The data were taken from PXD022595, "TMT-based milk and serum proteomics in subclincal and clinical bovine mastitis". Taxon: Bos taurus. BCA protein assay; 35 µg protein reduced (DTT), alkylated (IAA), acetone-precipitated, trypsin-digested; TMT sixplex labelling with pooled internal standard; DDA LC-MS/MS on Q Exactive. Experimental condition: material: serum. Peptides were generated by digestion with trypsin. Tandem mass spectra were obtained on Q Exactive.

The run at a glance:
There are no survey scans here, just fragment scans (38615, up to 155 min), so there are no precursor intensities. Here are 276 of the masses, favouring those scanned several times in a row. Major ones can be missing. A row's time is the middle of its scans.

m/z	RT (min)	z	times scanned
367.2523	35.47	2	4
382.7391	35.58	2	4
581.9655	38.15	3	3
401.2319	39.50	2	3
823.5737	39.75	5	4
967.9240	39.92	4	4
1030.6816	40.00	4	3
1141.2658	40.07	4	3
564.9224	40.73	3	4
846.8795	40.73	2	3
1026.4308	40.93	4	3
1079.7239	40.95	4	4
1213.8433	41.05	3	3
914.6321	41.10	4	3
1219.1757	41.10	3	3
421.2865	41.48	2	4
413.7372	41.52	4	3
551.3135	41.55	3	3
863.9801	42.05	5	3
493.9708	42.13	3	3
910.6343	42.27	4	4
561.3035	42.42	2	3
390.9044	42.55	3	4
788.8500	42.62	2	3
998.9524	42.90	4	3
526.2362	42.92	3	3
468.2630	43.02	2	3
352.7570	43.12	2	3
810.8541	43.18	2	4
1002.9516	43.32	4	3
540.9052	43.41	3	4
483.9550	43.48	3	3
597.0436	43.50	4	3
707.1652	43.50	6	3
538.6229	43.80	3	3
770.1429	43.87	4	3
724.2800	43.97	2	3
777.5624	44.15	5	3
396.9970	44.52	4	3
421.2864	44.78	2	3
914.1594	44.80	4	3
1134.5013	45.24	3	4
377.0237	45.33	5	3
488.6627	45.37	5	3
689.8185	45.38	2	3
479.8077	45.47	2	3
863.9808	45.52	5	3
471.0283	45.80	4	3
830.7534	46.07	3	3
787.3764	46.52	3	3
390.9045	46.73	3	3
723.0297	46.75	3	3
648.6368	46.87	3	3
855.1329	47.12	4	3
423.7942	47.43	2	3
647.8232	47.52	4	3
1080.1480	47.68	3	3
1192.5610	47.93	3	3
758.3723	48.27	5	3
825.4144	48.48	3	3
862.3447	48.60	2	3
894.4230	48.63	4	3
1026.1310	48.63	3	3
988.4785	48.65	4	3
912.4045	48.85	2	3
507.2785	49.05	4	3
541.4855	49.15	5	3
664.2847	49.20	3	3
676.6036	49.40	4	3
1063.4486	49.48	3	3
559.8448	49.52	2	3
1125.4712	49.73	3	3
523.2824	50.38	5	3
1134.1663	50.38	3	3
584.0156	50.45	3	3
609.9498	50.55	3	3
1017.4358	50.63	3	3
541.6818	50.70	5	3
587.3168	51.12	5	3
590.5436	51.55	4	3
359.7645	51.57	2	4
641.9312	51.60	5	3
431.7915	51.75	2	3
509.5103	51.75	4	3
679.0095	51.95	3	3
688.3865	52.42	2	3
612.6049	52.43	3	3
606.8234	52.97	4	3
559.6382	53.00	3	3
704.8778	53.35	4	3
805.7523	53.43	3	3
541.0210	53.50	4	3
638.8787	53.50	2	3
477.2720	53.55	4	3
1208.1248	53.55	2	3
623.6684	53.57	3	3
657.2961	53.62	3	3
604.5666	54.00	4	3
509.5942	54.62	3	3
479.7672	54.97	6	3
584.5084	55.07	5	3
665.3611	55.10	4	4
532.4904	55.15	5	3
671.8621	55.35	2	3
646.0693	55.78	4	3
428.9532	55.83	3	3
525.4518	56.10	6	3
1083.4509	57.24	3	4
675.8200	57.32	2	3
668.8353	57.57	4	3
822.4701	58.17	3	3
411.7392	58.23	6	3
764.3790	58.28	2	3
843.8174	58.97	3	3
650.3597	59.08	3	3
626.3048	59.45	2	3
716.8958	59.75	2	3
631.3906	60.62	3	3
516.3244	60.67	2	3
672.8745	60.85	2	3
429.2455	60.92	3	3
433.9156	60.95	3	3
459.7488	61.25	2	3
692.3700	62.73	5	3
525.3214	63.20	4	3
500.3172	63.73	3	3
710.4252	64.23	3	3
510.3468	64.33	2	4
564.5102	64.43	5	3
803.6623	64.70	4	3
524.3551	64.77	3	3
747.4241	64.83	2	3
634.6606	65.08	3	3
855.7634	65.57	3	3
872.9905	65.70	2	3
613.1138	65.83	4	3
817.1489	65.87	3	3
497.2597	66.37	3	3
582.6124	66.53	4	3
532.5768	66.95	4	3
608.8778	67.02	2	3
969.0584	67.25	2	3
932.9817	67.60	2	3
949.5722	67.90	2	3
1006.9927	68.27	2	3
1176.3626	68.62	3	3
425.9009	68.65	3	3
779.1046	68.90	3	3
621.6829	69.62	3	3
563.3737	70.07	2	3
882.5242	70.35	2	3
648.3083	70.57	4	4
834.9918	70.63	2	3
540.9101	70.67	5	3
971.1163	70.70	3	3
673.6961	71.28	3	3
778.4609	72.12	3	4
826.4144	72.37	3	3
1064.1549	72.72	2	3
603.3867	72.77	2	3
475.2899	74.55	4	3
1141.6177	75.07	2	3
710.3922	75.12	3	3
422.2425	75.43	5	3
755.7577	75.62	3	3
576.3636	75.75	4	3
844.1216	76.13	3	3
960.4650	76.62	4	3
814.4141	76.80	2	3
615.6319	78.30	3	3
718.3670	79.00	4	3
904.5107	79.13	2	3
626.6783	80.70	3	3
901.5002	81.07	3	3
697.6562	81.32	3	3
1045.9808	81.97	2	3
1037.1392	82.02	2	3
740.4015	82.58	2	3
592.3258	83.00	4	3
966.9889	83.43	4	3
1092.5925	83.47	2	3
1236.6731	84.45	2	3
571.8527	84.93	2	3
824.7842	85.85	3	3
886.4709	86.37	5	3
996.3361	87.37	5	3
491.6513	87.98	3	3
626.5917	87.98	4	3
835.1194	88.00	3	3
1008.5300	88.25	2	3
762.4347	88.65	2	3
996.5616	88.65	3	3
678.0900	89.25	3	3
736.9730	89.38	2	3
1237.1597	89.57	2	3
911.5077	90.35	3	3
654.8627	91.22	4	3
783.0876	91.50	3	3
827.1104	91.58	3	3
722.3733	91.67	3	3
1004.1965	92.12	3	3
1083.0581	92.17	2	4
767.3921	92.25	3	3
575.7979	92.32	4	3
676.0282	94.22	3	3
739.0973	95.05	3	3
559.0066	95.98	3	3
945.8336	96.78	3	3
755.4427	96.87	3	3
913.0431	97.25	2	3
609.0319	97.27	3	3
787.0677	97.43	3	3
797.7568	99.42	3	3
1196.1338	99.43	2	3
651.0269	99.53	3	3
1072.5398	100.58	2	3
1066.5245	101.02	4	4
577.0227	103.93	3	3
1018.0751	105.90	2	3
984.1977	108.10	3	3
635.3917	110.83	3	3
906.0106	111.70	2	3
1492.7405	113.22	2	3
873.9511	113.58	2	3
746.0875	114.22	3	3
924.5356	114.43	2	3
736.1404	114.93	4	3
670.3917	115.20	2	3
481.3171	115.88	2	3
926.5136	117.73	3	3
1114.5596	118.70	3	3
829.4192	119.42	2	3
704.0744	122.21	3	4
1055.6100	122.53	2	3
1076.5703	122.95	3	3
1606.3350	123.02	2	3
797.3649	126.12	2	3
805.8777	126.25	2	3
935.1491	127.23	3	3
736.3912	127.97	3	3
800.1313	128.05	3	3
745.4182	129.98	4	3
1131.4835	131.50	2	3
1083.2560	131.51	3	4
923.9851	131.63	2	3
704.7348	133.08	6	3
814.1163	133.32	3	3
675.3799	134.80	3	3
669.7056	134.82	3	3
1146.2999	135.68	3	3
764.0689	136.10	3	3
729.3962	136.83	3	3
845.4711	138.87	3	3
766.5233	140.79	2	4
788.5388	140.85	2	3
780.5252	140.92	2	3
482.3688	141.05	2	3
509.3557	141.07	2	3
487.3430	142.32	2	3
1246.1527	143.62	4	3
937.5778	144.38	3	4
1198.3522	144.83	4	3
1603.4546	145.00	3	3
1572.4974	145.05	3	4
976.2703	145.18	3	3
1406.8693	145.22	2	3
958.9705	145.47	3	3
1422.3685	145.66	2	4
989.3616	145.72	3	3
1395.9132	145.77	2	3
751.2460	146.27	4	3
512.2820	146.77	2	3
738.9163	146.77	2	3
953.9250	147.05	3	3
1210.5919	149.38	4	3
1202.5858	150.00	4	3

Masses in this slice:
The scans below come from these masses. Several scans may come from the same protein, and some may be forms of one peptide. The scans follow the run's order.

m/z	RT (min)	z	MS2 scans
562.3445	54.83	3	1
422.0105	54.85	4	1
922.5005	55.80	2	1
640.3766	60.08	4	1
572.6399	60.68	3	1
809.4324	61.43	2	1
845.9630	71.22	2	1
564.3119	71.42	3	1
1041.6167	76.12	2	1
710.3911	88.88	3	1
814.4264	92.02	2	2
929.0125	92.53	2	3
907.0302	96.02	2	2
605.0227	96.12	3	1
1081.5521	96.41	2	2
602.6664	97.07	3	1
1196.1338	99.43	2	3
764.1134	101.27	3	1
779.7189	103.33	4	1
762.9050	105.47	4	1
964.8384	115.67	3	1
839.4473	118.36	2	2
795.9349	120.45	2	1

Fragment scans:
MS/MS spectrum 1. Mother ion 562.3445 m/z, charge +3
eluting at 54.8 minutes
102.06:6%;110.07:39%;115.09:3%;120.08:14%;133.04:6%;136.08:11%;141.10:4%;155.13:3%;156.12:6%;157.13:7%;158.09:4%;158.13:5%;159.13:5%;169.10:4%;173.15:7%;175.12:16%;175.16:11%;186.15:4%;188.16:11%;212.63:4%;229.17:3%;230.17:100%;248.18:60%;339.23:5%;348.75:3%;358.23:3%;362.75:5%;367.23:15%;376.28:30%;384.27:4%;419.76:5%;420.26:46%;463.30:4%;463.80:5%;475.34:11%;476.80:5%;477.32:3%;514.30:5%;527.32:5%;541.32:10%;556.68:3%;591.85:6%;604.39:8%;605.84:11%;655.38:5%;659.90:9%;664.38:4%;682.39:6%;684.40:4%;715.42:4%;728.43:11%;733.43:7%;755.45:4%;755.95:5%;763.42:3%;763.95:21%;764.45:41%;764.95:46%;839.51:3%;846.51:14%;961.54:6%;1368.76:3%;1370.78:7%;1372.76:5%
Best match: (tmt)-HK(tmt)DLEEVK(tmt) - almost certain, 99%
Peak annotations: [(102.06, "Imm-E"), (110.07, "Imm-H"), (230.17, "intact tag"), (339.23, "a1"), (362.75, "b2^2"), (367.23, "b1"), (376.28, "y1"), (420.26, "b3^2"), (475.34, "y2"), (476.80, "b4^2"), (541.32, "b5^2"), (604.39, "y3"), (605.84, "b6^2"), (655.38, "b7^2"), (659.90, "y7^2"), (715.42, "y4-H2O"), (733.43, "y4"), (839.51, "b3"), (846.51, "y5"), (961.54, "y6")]

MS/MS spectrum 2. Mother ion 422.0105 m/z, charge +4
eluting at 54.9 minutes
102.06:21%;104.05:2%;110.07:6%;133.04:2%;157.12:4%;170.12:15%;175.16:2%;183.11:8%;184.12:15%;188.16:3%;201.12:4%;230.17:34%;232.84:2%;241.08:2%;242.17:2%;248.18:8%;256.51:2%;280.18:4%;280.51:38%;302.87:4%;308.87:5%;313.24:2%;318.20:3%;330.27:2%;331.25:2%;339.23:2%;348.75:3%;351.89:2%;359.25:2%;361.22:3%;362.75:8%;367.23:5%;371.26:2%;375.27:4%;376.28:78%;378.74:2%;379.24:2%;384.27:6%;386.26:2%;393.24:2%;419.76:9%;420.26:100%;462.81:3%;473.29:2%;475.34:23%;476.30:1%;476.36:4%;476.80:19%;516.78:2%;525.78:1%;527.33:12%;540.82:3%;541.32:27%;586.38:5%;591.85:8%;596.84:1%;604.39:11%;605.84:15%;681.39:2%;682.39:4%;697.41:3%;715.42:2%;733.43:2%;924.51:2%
Same neutral mass as scan 1, at another charge and at about the same time. The peaks in common include that scan's b3^2, b4^2, b5^2, b6^2, y1, y2, y3 and y4.
Best match: (tmt)-HK(tmt)DLEEVK(tmt) - almost certain, 99%
Peak annotations: [(102.06, "Imm-E"), (110.07, "Imm-H"), (184.12, "b1^2"), (230.17, "intact tag"), (242.17, "b2^3"), (280.51, "b3^3"), (318.20, "b4^3"), (339.23, "a1"), (359.25, "y1-NH3"), (361.22, "b5^3"), (362.75, "b2^2"), (367.23, "b1"), (376.28, "y1"), (420.26, "b3^2"), (475.34, "y2"), (476.80, "b4^2"), (541.32, "b5^2"), (586.38, "y3-H2O"), (596.84, "b6-H2O^2"), (604.39, "y3"), (605.84, "b6^2"), (715.42, "y4-H2O"), (733.43, "y4")]

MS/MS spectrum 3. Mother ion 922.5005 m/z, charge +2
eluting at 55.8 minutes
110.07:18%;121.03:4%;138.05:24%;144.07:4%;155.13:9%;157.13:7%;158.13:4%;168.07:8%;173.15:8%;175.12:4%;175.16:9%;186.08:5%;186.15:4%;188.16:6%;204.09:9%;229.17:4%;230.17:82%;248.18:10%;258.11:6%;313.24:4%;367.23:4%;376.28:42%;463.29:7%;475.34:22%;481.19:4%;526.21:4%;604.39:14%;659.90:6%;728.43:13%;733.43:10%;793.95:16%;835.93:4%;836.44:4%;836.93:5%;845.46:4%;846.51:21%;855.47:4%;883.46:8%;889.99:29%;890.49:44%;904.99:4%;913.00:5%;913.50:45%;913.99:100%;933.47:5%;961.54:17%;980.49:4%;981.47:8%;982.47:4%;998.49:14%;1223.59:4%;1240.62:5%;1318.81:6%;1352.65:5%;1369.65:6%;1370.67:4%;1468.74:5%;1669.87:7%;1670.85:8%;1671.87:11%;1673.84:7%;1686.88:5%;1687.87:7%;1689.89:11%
Compared with scan 2, the neutral mass is about 158.97 Da heavier. Shared peaks include that scan's y1, y2, y3 and y4. Moved by the same mass: that scan's b1 to 526.21 (b4 here).
Best match: QEMHK(tmt)DLEEVK(tmt) - almost certain, 99%
Peak annotations: [(110.07, "Imm-H"), (230.17, "intact tag"), (258.11, "b2"), (376.28, "y1"), (475.34, "y2"), (526.21, "b4"), (604.39, "y3"), (659.90, "y7^2"), (728.43, "y8^2"), (733.43, "y4"), (793.95, "y9^2"), (846.51, "y5"), (855.47, "a5"), (883.46, "b5"), (913.50, "precursor-H2O^2"), (913.99, "precursor-NH3^2"), (961.54, "y6"), (980.49, "b6-H2O"), (981.47, "b6-NH3"), (998.49, "b6"), (1223.59, "b8-NH3"), (1240.62, "b8"), (1318.81, "y7"), (1352.65, "b9-NH3"), (1468.74, "b10")]

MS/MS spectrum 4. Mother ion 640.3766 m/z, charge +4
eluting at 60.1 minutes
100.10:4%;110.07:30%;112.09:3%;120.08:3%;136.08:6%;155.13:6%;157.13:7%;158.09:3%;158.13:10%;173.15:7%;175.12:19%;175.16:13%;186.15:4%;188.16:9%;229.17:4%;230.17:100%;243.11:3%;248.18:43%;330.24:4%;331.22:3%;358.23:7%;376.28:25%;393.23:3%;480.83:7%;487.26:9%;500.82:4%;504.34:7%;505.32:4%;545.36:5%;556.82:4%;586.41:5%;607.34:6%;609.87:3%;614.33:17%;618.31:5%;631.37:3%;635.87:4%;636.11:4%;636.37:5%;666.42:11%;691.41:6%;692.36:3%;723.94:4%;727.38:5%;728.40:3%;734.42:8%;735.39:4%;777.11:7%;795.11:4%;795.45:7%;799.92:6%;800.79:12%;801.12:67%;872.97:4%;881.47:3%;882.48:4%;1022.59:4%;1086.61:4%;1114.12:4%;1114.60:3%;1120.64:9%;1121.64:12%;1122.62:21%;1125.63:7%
Best match: (tmt)-QEMHK(tmt)DLEEVK(tmt)QK(tmt) - almost certain, 99%
Peak annotations: [(110.07, "Imm-H"), (230.17, "intact tag"), (330.24, "a1"), (358.23, "b1"), (376.28, "y1"), (480.83, "y4^2"), (487.26, "b2"), (504.34, "y2"), (545.36, "y5^2"), (556.82, "b5^2"), (609.87, "y6^2"), (614.33, "b6^2"), (618.31, "b3"), (635.87, "precursor-H2O^4"), (636.11, "precursor-NH3^4"), (636.37, "precursor-NH3^4+i"), (666.42, "y7^2"), (691.41, "y11^3"), (723.94, "y8^2"), (728.40, "b12^3"), (734.42, "y12^3"), (735.39, "b8^2"), (799.92, "b9^2")]

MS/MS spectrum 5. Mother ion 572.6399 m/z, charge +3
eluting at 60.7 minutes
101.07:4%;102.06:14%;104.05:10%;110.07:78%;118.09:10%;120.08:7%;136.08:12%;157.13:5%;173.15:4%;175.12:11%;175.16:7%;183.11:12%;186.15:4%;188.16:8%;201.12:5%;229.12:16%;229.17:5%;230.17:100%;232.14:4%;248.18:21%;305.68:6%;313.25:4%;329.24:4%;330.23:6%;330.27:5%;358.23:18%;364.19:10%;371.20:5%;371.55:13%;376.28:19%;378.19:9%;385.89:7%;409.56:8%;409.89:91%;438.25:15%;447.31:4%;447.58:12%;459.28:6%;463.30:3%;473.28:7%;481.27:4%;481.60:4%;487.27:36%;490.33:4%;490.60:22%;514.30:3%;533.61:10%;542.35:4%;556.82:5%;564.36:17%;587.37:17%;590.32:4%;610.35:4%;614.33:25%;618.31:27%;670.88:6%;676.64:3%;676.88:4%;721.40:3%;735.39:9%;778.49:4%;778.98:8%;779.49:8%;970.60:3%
Against scan 4, this peptide measures about 842.58 Da lighter. Recurring here: that scan's b1, b2, b3, b5^2, b6^2 and b8^2.
Best match: (tmt)-QEMHK(tmt)DLEEV - almost certain, 99%
Peak annotations: [(101.07, "Imm-Q"), (102.06, "Imm-E"), (104.05, "Imm-M"), (110.07, "Imm-H"), (118.09, "y1"), (229.12, "y2-H2O"), (230.17, "intact tag"), (330.23, "a1"), (358.23, "b1"), (378.19, "b4^2"), (459.28, "a2"), (481.27, "y6^2"), (487.27, "b2"), (556.82, "b5^2"), (590.32, "a3"), (610.35, "internal-HK(tmt)D"), (614.33, "b6^2"), (618.31, "b3"), (670.88, "b7^2"), (735.39, "b8^2")]

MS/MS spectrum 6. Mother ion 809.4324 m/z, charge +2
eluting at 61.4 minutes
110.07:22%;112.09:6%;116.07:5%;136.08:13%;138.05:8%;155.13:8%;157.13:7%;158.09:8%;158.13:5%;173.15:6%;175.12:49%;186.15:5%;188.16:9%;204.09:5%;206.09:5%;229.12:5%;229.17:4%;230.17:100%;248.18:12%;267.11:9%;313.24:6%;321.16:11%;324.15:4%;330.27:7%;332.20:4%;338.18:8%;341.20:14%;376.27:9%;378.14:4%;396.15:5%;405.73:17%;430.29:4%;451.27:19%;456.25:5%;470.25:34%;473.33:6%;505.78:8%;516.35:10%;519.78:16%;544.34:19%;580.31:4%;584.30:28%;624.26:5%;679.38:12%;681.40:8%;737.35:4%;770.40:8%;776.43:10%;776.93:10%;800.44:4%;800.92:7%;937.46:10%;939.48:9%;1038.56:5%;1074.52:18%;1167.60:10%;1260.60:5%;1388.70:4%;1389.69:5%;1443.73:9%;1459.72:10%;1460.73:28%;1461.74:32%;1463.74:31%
Best match: (tmt)-KWHEEVEIYR - highly likely, 90%; alternatively K(tmt)WHEEVEIYR - less likely, 5%
Peak annotations, assuming the first: [(110.07, "Imm-H"), (112.09, "Imm-R-NH3"), (136.08, "Imm-Y"), (158.09, "y1-NH3"), (175.12, "y1"), (229.12, "internal-EV"), (230.17, "intact tag"), (267.11, "internal-HE"), (321.16, "y2-NH3"), (324.15, "internal-WH"), (330.27, "a1"), (338.18, "y2"), (378.14, "internal-HEE-H2O"), (396.15, "internal-HEE"), (451.27, "y3"), (470.25, "b5^2"), (516.35, "a2"), (519.78, "b6^2"), (544.34, "b2"), (580.31, "y4"), (584.30, "b7^2"), (679.38, "y5"), (681.40, "b3"), (800.92, "precursor-NH3^2"), (937.46, "y7"), (939.48, "b5"), (1038.56, "b6"), (1074.52, "y8"), (1167.60, "b7"), (1260.60, "y9")]

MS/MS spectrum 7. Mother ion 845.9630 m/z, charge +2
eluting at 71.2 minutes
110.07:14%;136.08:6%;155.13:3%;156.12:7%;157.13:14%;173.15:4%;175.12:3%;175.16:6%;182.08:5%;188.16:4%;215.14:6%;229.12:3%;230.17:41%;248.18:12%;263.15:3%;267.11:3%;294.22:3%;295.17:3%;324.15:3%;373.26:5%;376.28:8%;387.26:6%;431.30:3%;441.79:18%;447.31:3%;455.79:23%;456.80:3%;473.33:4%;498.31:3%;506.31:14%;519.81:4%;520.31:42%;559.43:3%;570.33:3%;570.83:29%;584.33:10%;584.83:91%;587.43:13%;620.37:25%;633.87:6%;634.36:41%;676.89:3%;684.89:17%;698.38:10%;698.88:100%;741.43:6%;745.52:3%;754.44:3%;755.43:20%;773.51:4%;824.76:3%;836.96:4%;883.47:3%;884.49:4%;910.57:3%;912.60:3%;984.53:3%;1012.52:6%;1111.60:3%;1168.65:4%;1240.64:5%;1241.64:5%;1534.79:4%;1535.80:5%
Best match: (tmt)-K(tmt)WHEEVEIY - almost certain, 99%
Peak annotations: [(110.07, "Imm-H"), (136.08, "Imm-Y"), (182.08, "y1"), (229.12, "internal-EV"), (230.17, "intact tag"), (267.11, "internal-HE"), (295.17, "y2"), (324.15, "internal-WH"), (520.31, "b4^2"), (559.43, "a1"), (584.83, "b5^2"), (587.43, "b1"), (634.36, "b6^2"), (698.88, "b7^2"), (745.52, "a2"), (755.43, "b8^2"), (773.51, "b2"), (836.96, "precursor-H2O^2"), (910.57, "b3"), (1168.65, "b5")]

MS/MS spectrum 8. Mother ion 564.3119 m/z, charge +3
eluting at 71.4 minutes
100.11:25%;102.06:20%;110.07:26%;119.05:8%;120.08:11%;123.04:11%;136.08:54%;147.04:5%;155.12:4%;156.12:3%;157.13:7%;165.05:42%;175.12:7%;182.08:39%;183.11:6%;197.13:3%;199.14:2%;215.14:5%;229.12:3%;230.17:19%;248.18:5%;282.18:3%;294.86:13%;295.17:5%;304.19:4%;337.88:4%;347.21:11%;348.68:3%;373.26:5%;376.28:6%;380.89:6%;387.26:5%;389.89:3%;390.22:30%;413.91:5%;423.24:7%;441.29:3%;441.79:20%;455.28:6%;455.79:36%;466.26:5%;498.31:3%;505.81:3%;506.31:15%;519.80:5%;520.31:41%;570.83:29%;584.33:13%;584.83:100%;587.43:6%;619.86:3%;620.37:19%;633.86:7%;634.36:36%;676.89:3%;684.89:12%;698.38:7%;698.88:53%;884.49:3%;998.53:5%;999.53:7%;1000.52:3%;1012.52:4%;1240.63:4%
The same neutral mass as scan 7, in a different charge state and at about the same time. Shared peaks include that scan's b1, b4^2, b5^2, b6^2, b7^2, y1 and y2.
Best match: (tmt)-K(tmt)WHEEVEIY - almost certain, 99%
Peak annotations: [(102.06, "Imm-E"), (110.07, "Imm-H"), (136.08, "Imm-Y"), (182.08, "y1"), (229.12, "internal-EV"), (230.17, "intact tag"), (295.17, "y2"), (387.26, "b2^2"), (455.79, "b3^2"), (520.31, "b4^2"), (584.83, "b5^2"), (587.43, "b1"), (634.36, "b6^2"), (698.88, "b7^2")]

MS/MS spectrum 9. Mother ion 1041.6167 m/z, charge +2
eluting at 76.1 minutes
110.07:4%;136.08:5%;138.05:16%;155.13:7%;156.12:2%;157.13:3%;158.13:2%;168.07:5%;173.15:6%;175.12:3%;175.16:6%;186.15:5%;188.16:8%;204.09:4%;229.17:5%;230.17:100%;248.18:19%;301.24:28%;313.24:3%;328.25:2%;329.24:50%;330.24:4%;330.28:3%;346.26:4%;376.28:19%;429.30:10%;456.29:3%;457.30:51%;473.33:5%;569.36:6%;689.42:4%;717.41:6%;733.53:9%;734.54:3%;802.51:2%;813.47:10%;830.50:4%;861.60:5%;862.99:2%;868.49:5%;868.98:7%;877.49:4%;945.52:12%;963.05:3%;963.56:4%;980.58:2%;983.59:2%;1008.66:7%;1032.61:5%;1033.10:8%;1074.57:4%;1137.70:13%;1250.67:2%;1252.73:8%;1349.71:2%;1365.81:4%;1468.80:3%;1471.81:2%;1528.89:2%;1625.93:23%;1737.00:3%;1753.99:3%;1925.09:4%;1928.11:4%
Best match: (tmt)-VQPYLDEFQK(tmt)K(tmt) - almost certain, 99%
Peak annotations: [(136.08, "Imm-Y"), (230.17, "intact tag"), (301.24, "a1"), (329.24, "b1"), (376.28, "y1"), (429.30, "a2"), (457.30, "b2"), (569.36, "y5^2"), (689.42, "a4"), (717.41, "b4"), (733.53, "y2"), (802.51, "a5"), (813.47, "y9^2"), (830.50, "b5"), (861.60, "y3"), (868.49, "y10-H2O^2"), (868.98, "y10-NH3^2"), (877.49, "y10^2"), (945.52, "b6"), (1008.66, "y4"), (1032.61, "precursor-H2O^2"), (1033.10, "precursor-NH3^2"), (1074.57, "b7"), (1137.70, "y5"), (1252.73, "y6"), (1349.71, "b9"), (1365.81, "y7"), (1528.89, "y8"), (1625.93, "y9"), (1753.99, "y10")]

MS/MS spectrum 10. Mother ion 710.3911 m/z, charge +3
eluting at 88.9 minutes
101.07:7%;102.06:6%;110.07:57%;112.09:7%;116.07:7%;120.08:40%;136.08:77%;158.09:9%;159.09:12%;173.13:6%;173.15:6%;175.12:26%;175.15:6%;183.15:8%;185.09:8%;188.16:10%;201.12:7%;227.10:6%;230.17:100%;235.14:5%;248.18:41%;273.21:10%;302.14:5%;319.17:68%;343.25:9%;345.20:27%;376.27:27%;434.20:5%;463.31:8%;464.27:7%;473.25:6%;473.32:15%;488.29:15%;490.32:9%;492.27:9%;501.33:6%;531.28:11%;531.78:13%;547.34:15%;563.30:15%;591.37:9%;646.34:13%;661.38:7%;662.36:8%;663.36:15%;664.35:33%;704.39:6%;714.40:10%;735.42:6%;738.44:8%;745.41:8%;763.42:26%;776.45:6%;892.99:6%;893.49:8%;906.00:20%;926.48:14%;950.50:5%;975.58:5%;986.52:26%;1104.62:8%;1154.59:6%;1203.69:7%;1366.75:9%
Best match: (tmt)-DFATVYVEAIK(tmt)DSGR - almost certain, 99%
Peak annotations: [(102.06, "Imm-E"), (112.09, "Imm-R-NH3"), (120.08, "Imm-F"), (136.08, "Imm-Y"), (158.09, "y1-NH3"), (173.13, "internal-TV-CO"), (175.12, "y1"), (201.12, "internal-TV"), (230.17, "intact tag"), (302.14, "y3-NH3"), (319.17, "y3"), (345.20, "b1"), (434.20, "y4"), (464.27, "a2"), (488.29, "y7^2"), (492.27, "b2"), (563.30, "b3"), (646.34, "b4-H2O"), (664.35, "b4"), (704.39, "precursor-H2O^3"), (735.42, "a5"), (745.41, "b5-H2O"), (763.42, "b5"), (892.99, "y14^2"), (893.49, "y14^2+i"), (906.00, "b12^2"), (926.48, "b6"), (975.58, "y7"), (1104.62, "y8"), (1154.59, "b8"), (1203.69, "y9"), (1366.75, "y10")]

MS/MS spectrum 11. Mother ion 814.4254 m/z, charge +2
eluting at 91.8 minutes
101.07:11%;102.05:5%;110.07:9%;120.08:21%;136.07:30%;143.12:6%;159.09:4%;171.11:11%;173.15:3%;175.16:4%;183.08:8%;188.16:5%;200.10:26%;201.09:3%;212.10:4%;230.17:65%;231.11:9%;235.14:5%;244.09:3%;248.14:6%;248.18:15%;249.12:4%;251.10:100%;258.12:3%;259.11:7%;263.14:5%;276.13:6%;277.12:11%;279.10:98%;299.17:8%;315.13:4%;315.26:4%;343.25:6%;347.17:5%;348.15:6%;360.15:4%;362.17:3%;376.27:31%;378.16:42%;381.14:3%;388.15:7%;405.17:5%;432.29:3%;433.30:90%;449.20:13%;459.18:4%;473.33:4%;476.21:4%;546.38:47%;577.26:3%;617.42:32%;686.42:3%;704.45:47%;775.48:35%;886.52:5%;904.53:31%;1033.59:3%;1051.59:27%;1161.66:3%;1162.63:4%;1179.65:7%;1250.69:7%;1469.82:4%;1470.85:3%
Best match: DYVAQFEASALGK(tmt) - almost certain, 99%
Peak annotations: [(101.07, "Imm-Q"), (102.05, "Imm-E"), (120.08, "Imm-F"), (136.07, "Imm-Y"), (143.12, "internal-VA-CO"), (171.11, "internal-VA"), (183.08, "internal-EA-H2O"), (200.10, "internal-AQ"), (201.09, "internal-EA"), (230.17, "intact tag"), (235.14, "internal-YV-CO"), (248.14, "internal-QF-CO"), (249.12, "internal-FE-CO"), (251.10, "a2"), (259.11, "internal-FE-H2O"), (263.14, "internal-YV"), (276.13, "internal-QF"), (277.12, "internal-FE"), (279.10, "b2"), (299.17, "internal-VAQ"), (347.17, "internal-AQF"), (348.15, "internal-FEA"), (360.15, "b3-H2O"), (376.27, "y1"), (378.16, "b3"), (405.17, "internal-QFE"), (433.30, "y2"), (449.20, "b4"), (476.21, "internal-AQFE"), (546.38, "y3"), (577.26, "b5"), (617.42, "y4"), (704.45, "y5"), (775.48, "y6"), (886.52, "y7-H2O"), (904.53, "y7"), (1033.59, "y8-H2O"), (1051.59, "y8"), (1162.63, "y9-NH3"), (1179.65, "y9"), (1250.69, "y10")]

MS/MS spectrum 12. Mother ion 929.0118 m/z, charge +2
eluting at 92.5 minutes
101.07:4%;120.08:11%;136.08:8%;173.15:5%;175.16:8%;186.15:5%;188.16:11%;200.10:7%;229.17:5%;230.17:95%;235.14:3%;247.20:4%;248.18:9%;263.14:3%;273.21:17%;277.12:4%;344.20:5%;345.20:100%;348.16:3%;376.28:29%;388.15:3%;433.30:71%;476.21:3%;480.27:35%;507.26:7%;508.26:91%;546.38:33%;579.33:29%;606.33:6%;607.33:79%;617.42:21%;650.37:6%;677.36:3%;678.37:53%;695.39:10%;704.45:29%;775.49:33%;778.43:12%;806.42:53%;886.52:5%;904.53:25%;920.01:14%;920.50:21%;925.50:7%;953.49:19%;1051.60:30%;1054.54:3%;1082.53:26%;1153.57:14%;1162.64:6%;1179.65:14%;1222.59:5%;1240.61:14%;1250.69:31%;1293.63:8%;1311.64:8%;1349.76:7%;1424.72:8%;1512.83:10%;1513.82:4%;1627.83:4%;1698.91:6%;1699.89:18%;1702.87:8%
Compared with scan 11, this peptide measures about 229.17 Da heavier. The peaks in common include that scan's y3, y4, y5, y6, y7, y8, y9 and y10. Shifted by that mass: that scan's b2 to 508.26, b3 to 607.33, b4 to 678.37, b5 to 806.42.
Best match: (tmt)-DYVAQFEASALGK(tmt) - almost certain, 99%
Peak annotations: [(101.07, "Imm-Q"), (120.08, "Imm-F"), (136.08, "Imm-Y"), (200.10, "internal-AQ"), (230.17, "intact tag"), (235.14, "internal-YV-CO"), (263.14, "internal-YV"), (277.12, "internal-FE"), (345.20, "b1"), (348.16, "internal-FEA"), (376.28, "y1"), (433.30, "y2"), (476.21, "internal-AQFE"), (480.27, "a2"), (508.26, "b2"), (546.38, "y3"), (579.33, "a3"), (607.33, "b3"), (617.42, "y4"), (650.37, "a4"), (678.37, "b4"), (704.45, "y5"), (775.49, "y6"), (778.43, "a5"), (806.42, "b5"), (886.52, "y7-H2O"), (904.53, "y7"), (920.01, "precursor-H2O^2"), (920.50, "precursor-NH3^2"), (925.50, "a6"), (953.49, "b6"), (1051.60, "y8"), (1054.54, "a7"), (1082.53, "b7"), (1153.57, "b8"), (1179.65, "y9"), (1222.59, "b9-H2O"), (1240.61, "b9"), (1250.69, "y10"), (1293.63, "b10-H2O"), (1311.64, "b10"), (1349.76, "y11"), (1424.72, "b11"), (1512.83, "y12")]

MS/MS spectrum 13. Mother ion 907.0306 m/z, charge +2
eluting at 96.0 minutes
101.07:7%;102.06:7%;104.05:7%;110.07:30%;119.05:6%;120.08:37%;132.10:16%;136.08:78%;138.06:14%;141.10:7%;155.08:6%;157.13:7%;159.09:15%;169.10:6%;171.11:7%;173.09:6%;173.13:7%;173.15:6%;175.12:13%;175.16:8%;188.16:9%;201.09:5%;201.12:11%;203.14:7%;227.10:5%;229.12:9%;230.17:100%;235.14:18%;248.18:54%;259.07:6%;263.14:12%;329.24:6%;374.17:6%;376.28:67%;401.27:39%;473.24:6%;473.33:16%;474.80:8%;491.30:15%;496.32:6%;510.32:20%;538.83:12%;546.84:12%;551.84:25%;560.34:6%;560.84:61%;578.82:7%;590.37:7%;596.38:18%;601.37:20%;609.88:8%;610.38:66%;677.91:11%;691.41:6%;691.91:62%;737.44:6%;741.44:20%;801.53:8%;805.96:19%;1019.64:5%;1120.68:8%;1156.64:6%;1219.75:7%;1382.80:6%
Best match: (tmt)-VK(tmt)DFATVYVEAI - almost certain, 99%
Peak annotations: [(102.06, "Imm-E"), (120.08, "Imm-F"), (132.10, "y1"), (136.08, "Imm-Y"), (155.08, "internal-AT-H2O"), (173.09, "internal-AT"), (173.13, "internal-TV-CO"), (201.09, "internal-EA"), (201.12, "internal-TV"), (203.14, "y2"), (229.12, "internal-VE"), (230.17, "intact tag"), (235.14, "internal-VY-CO"), (263.14, "internal-VY"), (329.24, "b1"), (551.84, "b6-H2O^2"), (560.84, "b6^2"), (601.37, "b7-H2O^2"), (610.38, "b7^2"), (691.91, "b8^2"), (741.44, "b9^2"), (801.53, "b3"), (805.96, "b10^2"), (1019.64, "b5"), (1120.68, "b6"), (1219.75, "b7"), (1382.80, "b8")]

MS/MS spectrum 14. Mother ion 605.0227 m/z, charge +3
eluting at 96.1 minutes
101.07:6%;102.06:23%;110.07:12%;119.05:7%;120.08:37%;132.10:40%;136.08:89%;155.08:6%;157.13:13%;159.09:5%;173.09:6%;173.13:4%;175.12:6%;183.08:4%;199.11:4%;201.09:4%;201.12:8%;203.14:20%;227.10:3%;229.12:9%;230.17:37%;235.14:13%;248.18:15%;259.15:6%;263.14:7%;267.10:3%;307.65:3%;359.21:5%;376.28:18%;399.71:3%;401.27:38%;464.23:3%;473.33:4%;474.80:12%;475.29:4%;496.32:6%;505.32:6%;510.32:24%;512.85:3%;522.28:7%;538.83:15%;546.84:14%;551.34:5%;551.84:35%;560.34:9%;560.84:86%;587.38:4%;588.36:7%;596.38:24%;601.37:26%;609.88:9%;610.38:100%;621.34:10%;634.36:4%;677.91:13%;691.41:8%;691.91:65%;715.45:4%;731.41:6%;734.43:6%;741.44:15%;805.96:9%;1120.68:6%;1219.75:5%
Same neutral mass as scan 13, at another charge and at about the same time. The peaks in common include that scan's b6^2, b7, b7^2, b8^2, b9^2, b10^2, y1 and y2.
Best match: (tmt)-VK(tmt)DFATVYVEAI - almost certain, 99%
Peak annotations: [(102.06, "Imm-E"), (120.08, "Imm-F"), (132.10, "y1"), (136.08, "Imm-Y"), (155.08, "internal-AT-H2O"), (173.09, "internal-AT"), (173.13, "internal-TV-CO"), (183.08, "internal-EA-H2O"), (201.09, "internal-EA"), (201.12, "internal-TV"), (203.14, "y2"), (229.12, "internal-VE"), (230.17, "intact tag"), (235.14, "internal-VY-CO"), (263.14, "internal-VY"), (401.27, "b3^2"), (474.80, "b4^2"), (510.32, "b5^2"), (551.84, "b6-H2O^2"), (560.84, "b6^2"), (601.37, "b7-H2O^2"), (610.38, "b7^2"), (691.91, "b8^2"), (741.44, "b9^2"), (805.96, "b10^2"), (1120.68, "b6"), (1219.75, "b7")]

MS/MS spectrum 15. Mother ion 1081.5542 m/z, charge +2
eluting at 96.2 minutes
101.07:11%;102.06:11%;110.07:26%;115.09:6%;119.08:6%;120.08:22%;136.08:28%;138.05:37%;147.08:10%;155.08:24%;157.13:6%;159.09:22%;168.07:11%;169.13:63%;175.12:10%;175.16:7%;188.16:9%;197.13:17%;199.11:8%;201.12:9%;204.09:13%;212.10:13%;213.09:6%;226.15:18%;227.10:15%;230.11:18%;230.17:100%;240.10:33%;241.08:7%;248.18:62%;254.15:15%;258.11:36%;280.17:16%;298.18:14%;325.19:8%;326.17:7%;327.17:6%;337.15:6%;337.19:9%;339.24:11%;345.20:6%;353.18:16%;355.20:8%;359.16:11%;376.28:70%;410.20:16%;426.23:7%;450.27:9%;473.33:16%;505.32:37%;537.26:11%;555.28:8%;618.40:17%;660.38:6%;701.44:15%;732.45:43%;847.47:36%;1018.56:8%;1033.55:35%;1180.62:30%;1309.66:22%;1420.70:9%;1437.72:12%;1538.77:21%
Best match: EQLGPVTQEFWDNLEK(tmt) - almost certain, 99%
Peak annotations: [(101.07, "Imm-Q"), (102.06, "a1"), (120.08, "Imm-F"), (155.08, "internal-GP"), (159.09, "Imm-W"), (169.13, "internal-PV-CO"), (197.13, "internal-PV"), (201.12, "internal-VT"), (230.11, "a2"), (230.17, "intact tag"), (240.10, "b2-H2O"), (241.08, "b2-NH3"), (254.15, "internal-GPV"), (258.11, "b2"), (280.17, "internal-PVT-H2O"), (298.18, "internal-PVT"), (353.18, "b3-H2O"), (355.20, "internal-GPVT"), (359.16, "internal-TQE"), (376.28, "y1"), (410.20, "b4-H2O"), (426.23, "internal-PVTQ"), (505.32, "y2"), (555.28, "internal-PVTQE"), (618.40, "y3"), (732.45, "y4"), (847.47, "y5"), (1033.55, "y6"), (1180.62, "y7"), (1309.66, "y8"), (1420.70, "y9-NH3"), (1437.72, "y9"), (1538.77, "y10")]

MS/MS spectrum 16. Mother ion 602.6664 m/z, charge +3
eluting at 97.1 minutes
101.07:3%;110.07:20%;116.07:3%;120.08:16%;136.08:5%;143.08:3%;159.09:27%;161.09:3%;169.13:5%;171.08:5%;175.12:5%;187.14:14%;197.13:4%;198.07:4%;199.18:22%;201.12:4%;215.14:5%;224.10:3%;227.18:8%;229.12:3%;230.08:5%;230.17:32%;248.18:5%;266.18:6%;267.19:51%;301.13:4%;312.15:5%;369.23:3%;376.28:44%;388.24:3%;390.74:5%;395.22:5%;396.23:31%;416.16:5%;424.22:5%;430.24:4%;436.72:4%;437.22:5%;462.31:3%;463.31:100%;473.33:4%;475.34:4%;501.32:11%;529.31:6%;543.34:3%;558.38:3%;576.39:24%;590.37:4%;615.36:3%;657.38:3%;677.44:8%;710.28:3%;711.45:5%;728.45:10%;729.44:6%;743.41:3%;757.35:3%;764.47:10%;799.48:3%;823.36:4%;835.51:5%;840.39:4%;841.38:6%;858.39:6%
Best match: LLDNWDTLASTLSK(tmt) - almost certain, 99%
Peak annotations: [(159.09, "Imm-W"), (187.14, "internal-TL-CO"), (197.13, "internal-TL-H2O"), (199.18, "a2"), (201.12, "internal-LS"), (215.14, "internal-TL"), (227.18, "b2"), (229.12, "internal-LD"), (230.08, "internal-DN"), (230.17, "intact tag"), (301.13, "internal-NW"), (376.28, "y1"), (416.16, "internal-DNW"), (463.31, "y2"), (558.38, "y3-H2O"), (576.39, "y3"), (677.44, "y4"), (757.35, "b6"), (764.47, "y5"), (835.51, "y6"), (840.39, "b7-H2O"), (841.38, "b7-NH3"), (858.39, "b7")]

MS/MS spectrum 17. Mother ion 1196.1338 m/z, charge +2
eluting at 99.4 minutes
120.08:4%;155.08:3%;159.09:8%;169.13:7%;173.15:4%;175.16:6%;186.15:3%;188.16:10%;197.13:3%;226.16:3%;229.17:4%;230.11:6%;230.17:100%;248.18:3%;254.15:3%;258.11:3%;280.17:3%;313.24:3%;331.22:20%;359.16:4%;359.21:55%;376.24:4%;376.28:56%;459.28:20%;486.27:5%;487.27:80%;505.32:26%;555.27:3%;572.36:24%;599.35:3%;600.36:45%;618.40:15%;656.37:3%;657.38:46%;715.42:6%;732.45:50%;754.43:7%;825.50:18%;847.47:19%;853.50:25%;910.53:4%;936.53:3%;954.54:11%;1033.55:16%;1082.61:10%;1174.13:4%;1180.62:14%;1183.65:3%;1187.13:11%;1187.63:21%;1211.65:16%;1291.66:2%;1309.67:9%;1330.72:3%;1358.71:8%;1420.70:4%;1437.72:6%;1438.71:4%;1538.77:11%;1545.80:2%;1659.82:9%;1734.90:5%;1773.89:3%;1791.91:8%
Compared with scan 15, the neutral mass is about 229.16 Da heavier. Shared peaks include scan 15's y3, y4, y5, y6, y7, y8, y9 and y10. Shifted by that mass: scan 15's b2 to 487.27.
Best match: (tmt)-EQLGPVTQEFWDNLEK(tmt) - almost certain, 99%
Peak annotations: [(120.08, "Imm-F"), (155.08, "internal-GP"), (159.09, "Imm-W"), (169.13, "internal-PV-CO"), (197.13, "internal-PV"), (230.11, "internal-TQ"), (230.17, "intact tag"), (254.15, "internal-GPV"), (258.11, "internal-QE"), (331.22, "a1"), (359.16, "internal-TQE"), (359.21, "b1"), (376.28, "y1"), (459.28, "a2"), (487.27, "b2"), (505.32, "y2"), (572.36, "a3"), (600.36, "b3"), (618.40, "y3"), (657.38, "b4"), (715.42, "y4-NH3"), (732.45, "y4"), (754.43, "b5"), (825.50, "a6"), (847.47, "y5"), (853.50, "b6"), (936.53, "b7-H2O"), (954.54, "b7"), (1033.55, "y6"), (1082.61, "b8"), (1180.62, "y7"), (1183.65, "a9"), (1187.13, "precursor-H2O^2"), (1187.63, "precursor-NH3^2"), (1211.65, "b9"), (1291.66, "y8-H2O"), (1309.67, "y8"), (1330.72, "a10"), (1358.71, "b10"), (1420.70, "y9-NH3"), (1437.72, "y9"), (1538.77, "y10"), (1659.82, "b12"), (1734.90, "y12"), (1791.91, "y13")]

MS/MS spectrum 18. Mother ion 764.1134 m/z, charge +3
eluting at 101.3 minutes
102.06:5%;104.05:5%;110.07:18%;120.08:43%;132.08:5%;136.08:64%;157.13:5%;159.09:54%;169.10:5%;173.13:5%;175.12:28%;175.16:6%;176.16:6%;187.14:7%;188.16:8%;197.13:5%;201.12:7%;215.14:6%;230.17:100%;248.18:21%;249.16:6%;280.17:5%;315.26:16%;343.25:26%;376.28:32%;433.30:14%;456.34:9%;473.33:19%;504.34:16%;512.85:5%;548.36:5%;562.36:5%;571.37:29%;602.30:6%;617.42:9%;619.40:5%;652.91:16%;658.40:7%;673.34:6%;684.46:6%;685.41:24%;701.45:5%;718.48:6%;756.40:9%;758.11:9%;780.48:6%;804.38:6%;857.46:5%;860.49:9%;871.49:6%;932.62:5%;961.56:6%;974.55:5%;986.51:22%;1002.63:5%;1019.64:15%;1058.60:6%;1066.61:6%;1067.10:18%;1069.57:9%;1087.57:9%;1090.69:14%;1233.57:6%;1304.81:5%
Best match: (tmt)-LLDNWDTLASTLSK(tmt)VR - almost certain, 99%
Peak annotations: [(159.09, "Imm-W"), (175.12, "y1"), (230.17, "intact tag"), (315.26, "a1"), (343.25, "b1"), (456.34, "b2"), (571.37, "b3"), (652.91, "y10^2"), (685.41, "b4"), (701.45, "y4-NH3"), (718.48, "y4"), (758.11, "precursor-H2O^3"), (860.49, "y13^2"), (871.49, "b5"), (932.62, "y6"), (974.55, "y15^2"), (986.51, "b6"), (1019.64, "y7"), (1058.60, "b15^2"), (1087.57, "b7"), (1090.69, "y8"), (1304.81, "y10")]

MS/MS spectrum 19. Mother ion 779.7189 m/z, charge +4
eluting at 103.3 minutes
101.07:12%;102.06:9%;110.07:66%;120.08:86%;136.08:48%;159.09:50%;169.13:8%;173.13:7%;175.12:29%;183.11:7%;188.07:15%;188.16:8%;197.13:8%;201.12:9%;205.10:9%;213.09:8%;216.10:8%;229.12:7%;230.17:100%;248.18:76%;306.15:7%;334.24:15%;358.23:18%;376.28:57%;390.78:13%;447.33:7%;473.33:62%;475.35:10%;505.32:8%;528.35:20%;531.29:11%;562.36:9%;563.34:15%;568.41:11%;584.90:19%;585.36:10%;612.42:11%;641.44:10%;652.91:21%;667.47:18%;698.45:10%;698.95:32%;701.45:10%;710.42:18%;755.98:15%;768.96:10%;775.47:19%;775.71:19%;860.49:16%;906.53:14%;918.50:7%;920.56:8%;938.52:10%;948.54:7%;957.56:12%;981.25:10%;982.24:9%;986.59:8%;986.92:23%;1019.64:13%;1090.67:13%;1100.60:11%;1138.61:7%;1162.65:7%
Compared with scan 18, this peptide measures about 825.53 Da heavier. The peaks in common include scan 18's y1, y7, y8, y10^2 and y13^2.
Best match: (tmt)-QLNLK(tmt)LLDNWDTLASTLSK(tmt)VR - almost certain, 99%
Peak annotations: [(101.07, "Imm-Q"), (159.09, "Imm-W"), (175.12, "y1"), (230.17, "intact tag"), (358.23, "b1"), (528.35, "b5^2"), (584.90, "b6^2"), (585.36, "b3"), (641.44, "b7^2"), (652.91, "y10^2"), (698.45, "b4"), (698.95, "b8^2"), (701.45, "y4-NH3"), (755.98, "b9^2"), (775.47, "precursor-NH3^4"), (775.71, "precursor-NH3^4+i"), (860.49, "y13^2"), (906.53, "b11^2"), (948.54, "b12-NH3^2"), (981.25, "b20^3"), (1019.64, "y7"), (1090.67, "y8")]

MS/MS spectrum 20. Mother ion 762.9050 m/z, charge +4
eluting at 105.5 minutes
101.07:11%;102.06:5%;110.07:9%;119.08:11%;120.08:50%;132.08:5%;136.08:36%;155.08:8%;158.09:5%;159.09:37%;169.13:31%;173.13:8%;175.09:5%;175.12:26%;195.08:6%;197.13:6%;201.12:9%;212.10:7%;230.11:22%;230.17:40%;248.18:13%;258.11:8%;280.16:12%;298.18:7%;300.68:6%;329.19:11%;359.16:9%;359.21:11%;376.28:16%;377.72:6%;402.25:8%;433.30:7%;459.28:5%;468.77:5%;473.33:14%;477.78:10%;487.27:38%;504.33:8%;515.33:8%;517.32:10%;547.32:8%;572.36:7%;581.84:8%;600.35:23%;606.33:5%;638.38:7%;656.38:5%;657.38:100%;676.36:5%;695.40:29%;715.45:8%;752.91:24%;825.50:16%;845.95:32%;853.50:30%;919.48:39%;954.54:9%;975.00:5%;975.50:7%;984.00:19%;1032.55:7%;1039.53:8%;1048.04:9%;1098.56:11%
Compared with scan 17, the neutral mass is about 657.34 Da heavier. Shared peaks include scan 17's b1, b2, b3, b4, b6 and b7.
Best match: (tmt)-EQLGPVTQEFWDNLEK(tmt)ETASLR - almost certain, 99%
Peak annotations: [(101.07, "Imm-Q"), (102.06, "Imm-E"), (120.08, "Imm-F"), (155.08, "internal-GP"), (158.09, "y1-NH3"), (159.09, "Imm-W"), (169.13, "internal-PV-CO"), (173.13, "internal-VT-CO"), (175.12, "y1"), (197.13, "internal-PV"), (201.12, "internal-VT"), (212.10, "internal-TQ-H2O"), (230.11, "internal-TQ"), (230.17, "intact tag"), (258.11, "internal-QE"), (280.16, "internal-PVT-H2O"), (298.18, "internal-PVT"), (359.16, "internal-TQE"), (359.21, "b1"), (459.28, "a2"), (487.27, "b2"), (517.32, "y7^2"), (547.32, "y5"), (572.36, "a3"), (581.84, "y8^2"), (600.35, "b3"), (638.38, "y9^2"), (657.38, "b4"), (676.36, "y6"), (695.40, "y10^2"), (752.91, "y11^2"), (825.50, "a6"), (845.95, "y12^2"), (853.50, "b6"), (919.48, "y13^2"), (954.54, "b7"), (975.00, "y14-H2O^2"), (975.50, "y14-NH3^2"), (984.00, "y14^2"), (1039.53, "y15-NH3^2"), (1048.04, "y15^2"), (1098.56, "y16^2")]

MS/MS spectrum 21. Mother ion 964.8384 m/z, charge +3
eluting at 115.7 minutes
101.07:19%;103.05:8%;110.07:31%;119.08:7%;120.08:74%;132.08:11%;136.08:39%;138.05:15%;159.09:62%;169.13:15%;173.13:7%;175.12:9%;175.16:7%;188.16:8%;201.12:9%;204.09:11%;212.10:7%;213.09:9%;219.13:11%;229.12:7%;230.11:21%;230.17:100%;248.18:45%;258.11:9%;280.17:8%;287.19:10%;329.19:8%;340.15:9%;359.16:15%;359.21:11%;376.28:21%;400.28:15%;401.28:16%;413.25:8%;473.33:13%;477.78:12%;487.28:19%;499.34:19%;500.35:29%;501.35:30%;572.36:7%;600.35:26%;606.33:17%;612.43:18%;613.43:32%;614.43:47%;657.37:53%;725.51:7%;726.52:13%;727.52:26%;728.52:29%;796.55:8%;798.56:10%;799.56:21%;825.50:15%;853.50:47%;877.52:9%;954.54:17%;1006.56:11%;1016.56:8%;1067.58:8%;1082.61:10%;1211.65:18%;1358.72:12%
Compared with scan 20, this peptide measures about 156.10 Da lighter. Shared peaks include that scan's b1, b2, b3, b4, b6 and b7.
Best match: (tmt)-EQLGPVTQEFWDNLEK(tmt)ETASL - almost certain, 99%
Peak annotations: [(101.07, "Imm-Q"), (120.08, "Imm-F"), (159.09, "Imm-W"), (201.12, "y2-H2O"), (219.13, "y2"), (230.17, "intact tag"), (359.16, "internal-TQE"), (359.21, "b1"), (487.28, "b2"), (572.36, "a3"), (600.35, "b3"), (657.37, "b4"), (825.50, "a6"), (853.50, "b6"), (877.52, "y6"), (954.54, "b7"), (1006.56, "y7"), (1082.61, "b8"), (1211.65, "b9"), (1358.72, "b10")]

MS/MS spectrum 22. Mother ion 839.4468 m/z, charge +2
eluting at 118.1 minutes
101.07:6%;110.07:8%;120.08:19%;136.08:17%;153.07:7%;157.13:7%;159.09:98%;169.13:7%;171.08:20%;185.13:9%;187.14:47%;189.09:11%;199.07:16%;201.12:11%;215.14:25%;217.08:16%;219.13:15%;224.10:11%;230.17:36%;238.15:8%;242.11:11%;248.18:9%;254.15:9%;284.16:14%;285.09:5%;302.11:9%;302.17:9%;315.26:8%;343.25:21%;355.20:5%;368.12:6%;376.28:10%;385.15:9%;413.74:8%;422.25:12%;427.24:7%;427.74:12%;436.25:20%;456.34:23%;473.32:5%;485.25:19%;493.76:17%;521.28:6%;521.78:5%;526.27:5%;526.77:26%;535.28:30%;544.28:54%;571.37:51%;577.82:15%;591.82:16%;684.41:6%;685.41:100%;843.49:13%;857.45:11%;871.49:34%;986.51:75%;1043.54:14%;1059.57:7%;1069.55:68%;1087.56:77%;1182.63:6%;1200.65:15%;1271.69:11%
Against scan 18, this peptide measures about 612.44 Da lighter. The peaks in common include scan 18's b1, b2, b3, b4, b5, b6 and b7.
Best match: (tmt)-LLDNWDTLASTLS - almost certain, 99%
Peak annotations: [(157.13, "internal-LA-CO"), (159.09, "Imm-W"), (171.08, "internal-ST-H2O"), (185.13, "internal-LA"), (187.14, "internal-TL-CO"), (189.09, "internal-ST"), (199.07, "internal-DT-H2O"), (201.12, "y2-H2O"), (215.14, "internal-TL"), (217.08, "internal-DT"), (219.13, "y2"), (230.17, "intact tag"), (302.11, "internal-WD"), (302.17, "y3-H2O"), (315.26, "a1"), (343.25, "b1"), (456.34, "b2"), (571.37, "b3"), (685.41, "b4"), (843.49, "a5"), (871.49, "b5"), (986.51, "b6"), (1059.57, "a7"), (1069.55, "b7-H2O"), (1087.56, "b7"), (1182.63, "b8-H2O"), (1200.65, "b8"), (1271.69, "b9")]

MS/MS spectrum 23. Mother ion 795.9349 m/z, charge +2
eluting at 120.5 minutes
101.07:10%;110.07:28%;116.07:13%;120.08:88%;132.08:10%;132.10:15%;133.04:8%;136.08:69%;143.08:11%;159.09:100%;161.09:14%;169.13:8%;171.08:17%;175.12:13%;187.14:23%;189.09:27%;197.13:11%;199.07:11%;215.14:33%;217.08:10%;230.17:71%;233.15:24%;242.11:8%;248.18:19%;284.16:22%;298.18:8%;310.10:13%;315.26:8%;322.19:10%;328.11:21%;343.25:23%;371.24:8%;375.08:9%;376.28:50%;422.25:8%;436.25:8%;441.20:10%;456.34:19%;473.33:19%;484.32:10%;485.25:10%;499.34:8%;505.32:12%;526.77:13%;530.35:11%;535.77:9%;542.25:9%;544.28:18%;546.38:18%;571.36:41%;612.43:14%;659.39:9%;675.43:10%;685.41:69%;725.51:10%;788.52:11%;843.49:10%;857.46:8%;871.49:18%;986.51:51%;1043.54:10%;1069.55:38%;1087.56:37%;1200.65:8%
Compared with scan 22, the neutral mass is about 87.02 Da lighter. Shared peaks include that scan's b1, b2, b3, b4, b5, b6, b7 and b8.
Best match: (tmt)-LLDNWDTLASTL - almost certain, 99%
Peak annotations: [(132.10, "y1"), (159.09, "Imm-W"), (215.14, "y2-H2O"), (230.17, "intact tag"), (233.15, "y2"), (315.26, "a1"), (343.25, "b1"), (456.34, "b2"), (571.36, "b3"), (685.41, "b4"), (843.49, "a5"), (871.49, "b5"), (986.51, "b6"), (1069.55, "b7-H2O"), (1087.56, "b7"), (1200.65, "b8")]

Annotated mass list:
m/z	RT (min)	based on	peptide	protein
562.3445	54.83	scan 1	(tmt)-HK(tmt)DLEEVK(tmt)	APOA1
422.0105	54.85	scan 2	(tmt)-HK(tmt)DLEEVK(tmt)	APOA1
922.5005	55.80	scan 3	QEMHK(tmt)DLEEVK(tmt)	APOA1
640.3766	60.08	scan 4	(tmt)-QEMHK(tmt)DLEEVK(tmt)QK(tmt)	APOA1
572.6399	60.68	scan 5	(tmt)-QEMHK(tmt)DLEEV	APOA1
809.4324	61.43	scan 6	(tmt)-KWHEEVEIYR (site uncertain)	APOA1
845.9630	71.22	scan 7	(tmt)-K(tmt)WHEEVEIY	APOA1
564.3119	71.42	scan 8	(tmt)-K(tmt)WHEEVEIY	APOA1
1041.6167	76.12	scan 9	(tmt)-VQPYLDEFQK(tmt)K(tmt)	APOA1
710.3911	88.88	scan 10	(tmt)-DFATVYVEAIK(tmt)DSGR	APOA1
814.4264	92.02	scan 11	DYVAQFEASALGK(tmt)	APOA1
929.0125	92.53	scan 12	(tmt)-DYVAQFEASALGK(tmt)	APOA1
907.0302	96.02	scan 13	(tmt)-VK(tmt)DFATVYVEAI	APOA1
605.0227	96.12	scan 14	(tmt)-VK(tmt)DFATVYVEAI	APOA1
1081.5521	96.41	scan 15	EQLGPVTQEFWDNLEK(tmt)	APOA1
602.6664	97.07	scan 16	LLDNWDTLASTLSK(tmt)	APOA1
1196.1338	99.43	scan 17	(tmt)-EQLGPVTQEFWDNLEK(tmt)	APOA1
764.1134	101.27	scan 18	(tmt)-LLDNWDTLASTLSK(tmt)VR	APOA1
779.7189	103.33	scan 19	(tmt)-QLNLK(tmt)LLDNWDTLASTLSK(tmt)VR	APOA1
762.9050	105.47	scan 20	(tmt)-EQLGPVTQEFWDNLEK(tmt)ETASLR	APOA1
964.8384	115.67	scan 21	(tmt)-EQLGPVTQEFWDNLEK(tmt)ETASL	APOA1
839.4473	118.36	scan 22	(tmt)-LLDNWDTLASTLS	APOA1
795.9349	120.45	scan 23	(tmt)-LLDNWDTLASTL	APOA1

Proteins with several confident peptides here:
- Scans 1, 2, 3, 4, 5, 6, 7, 8, 9, 10, 11, 12, 13, 14, 15, 16, 17, 18, 19, 20, 21, 22 and 23: 18 peptides of Apolipoprotein A-I (APOA1, P15497). These scans cover residues 34-139 of its 265 residues.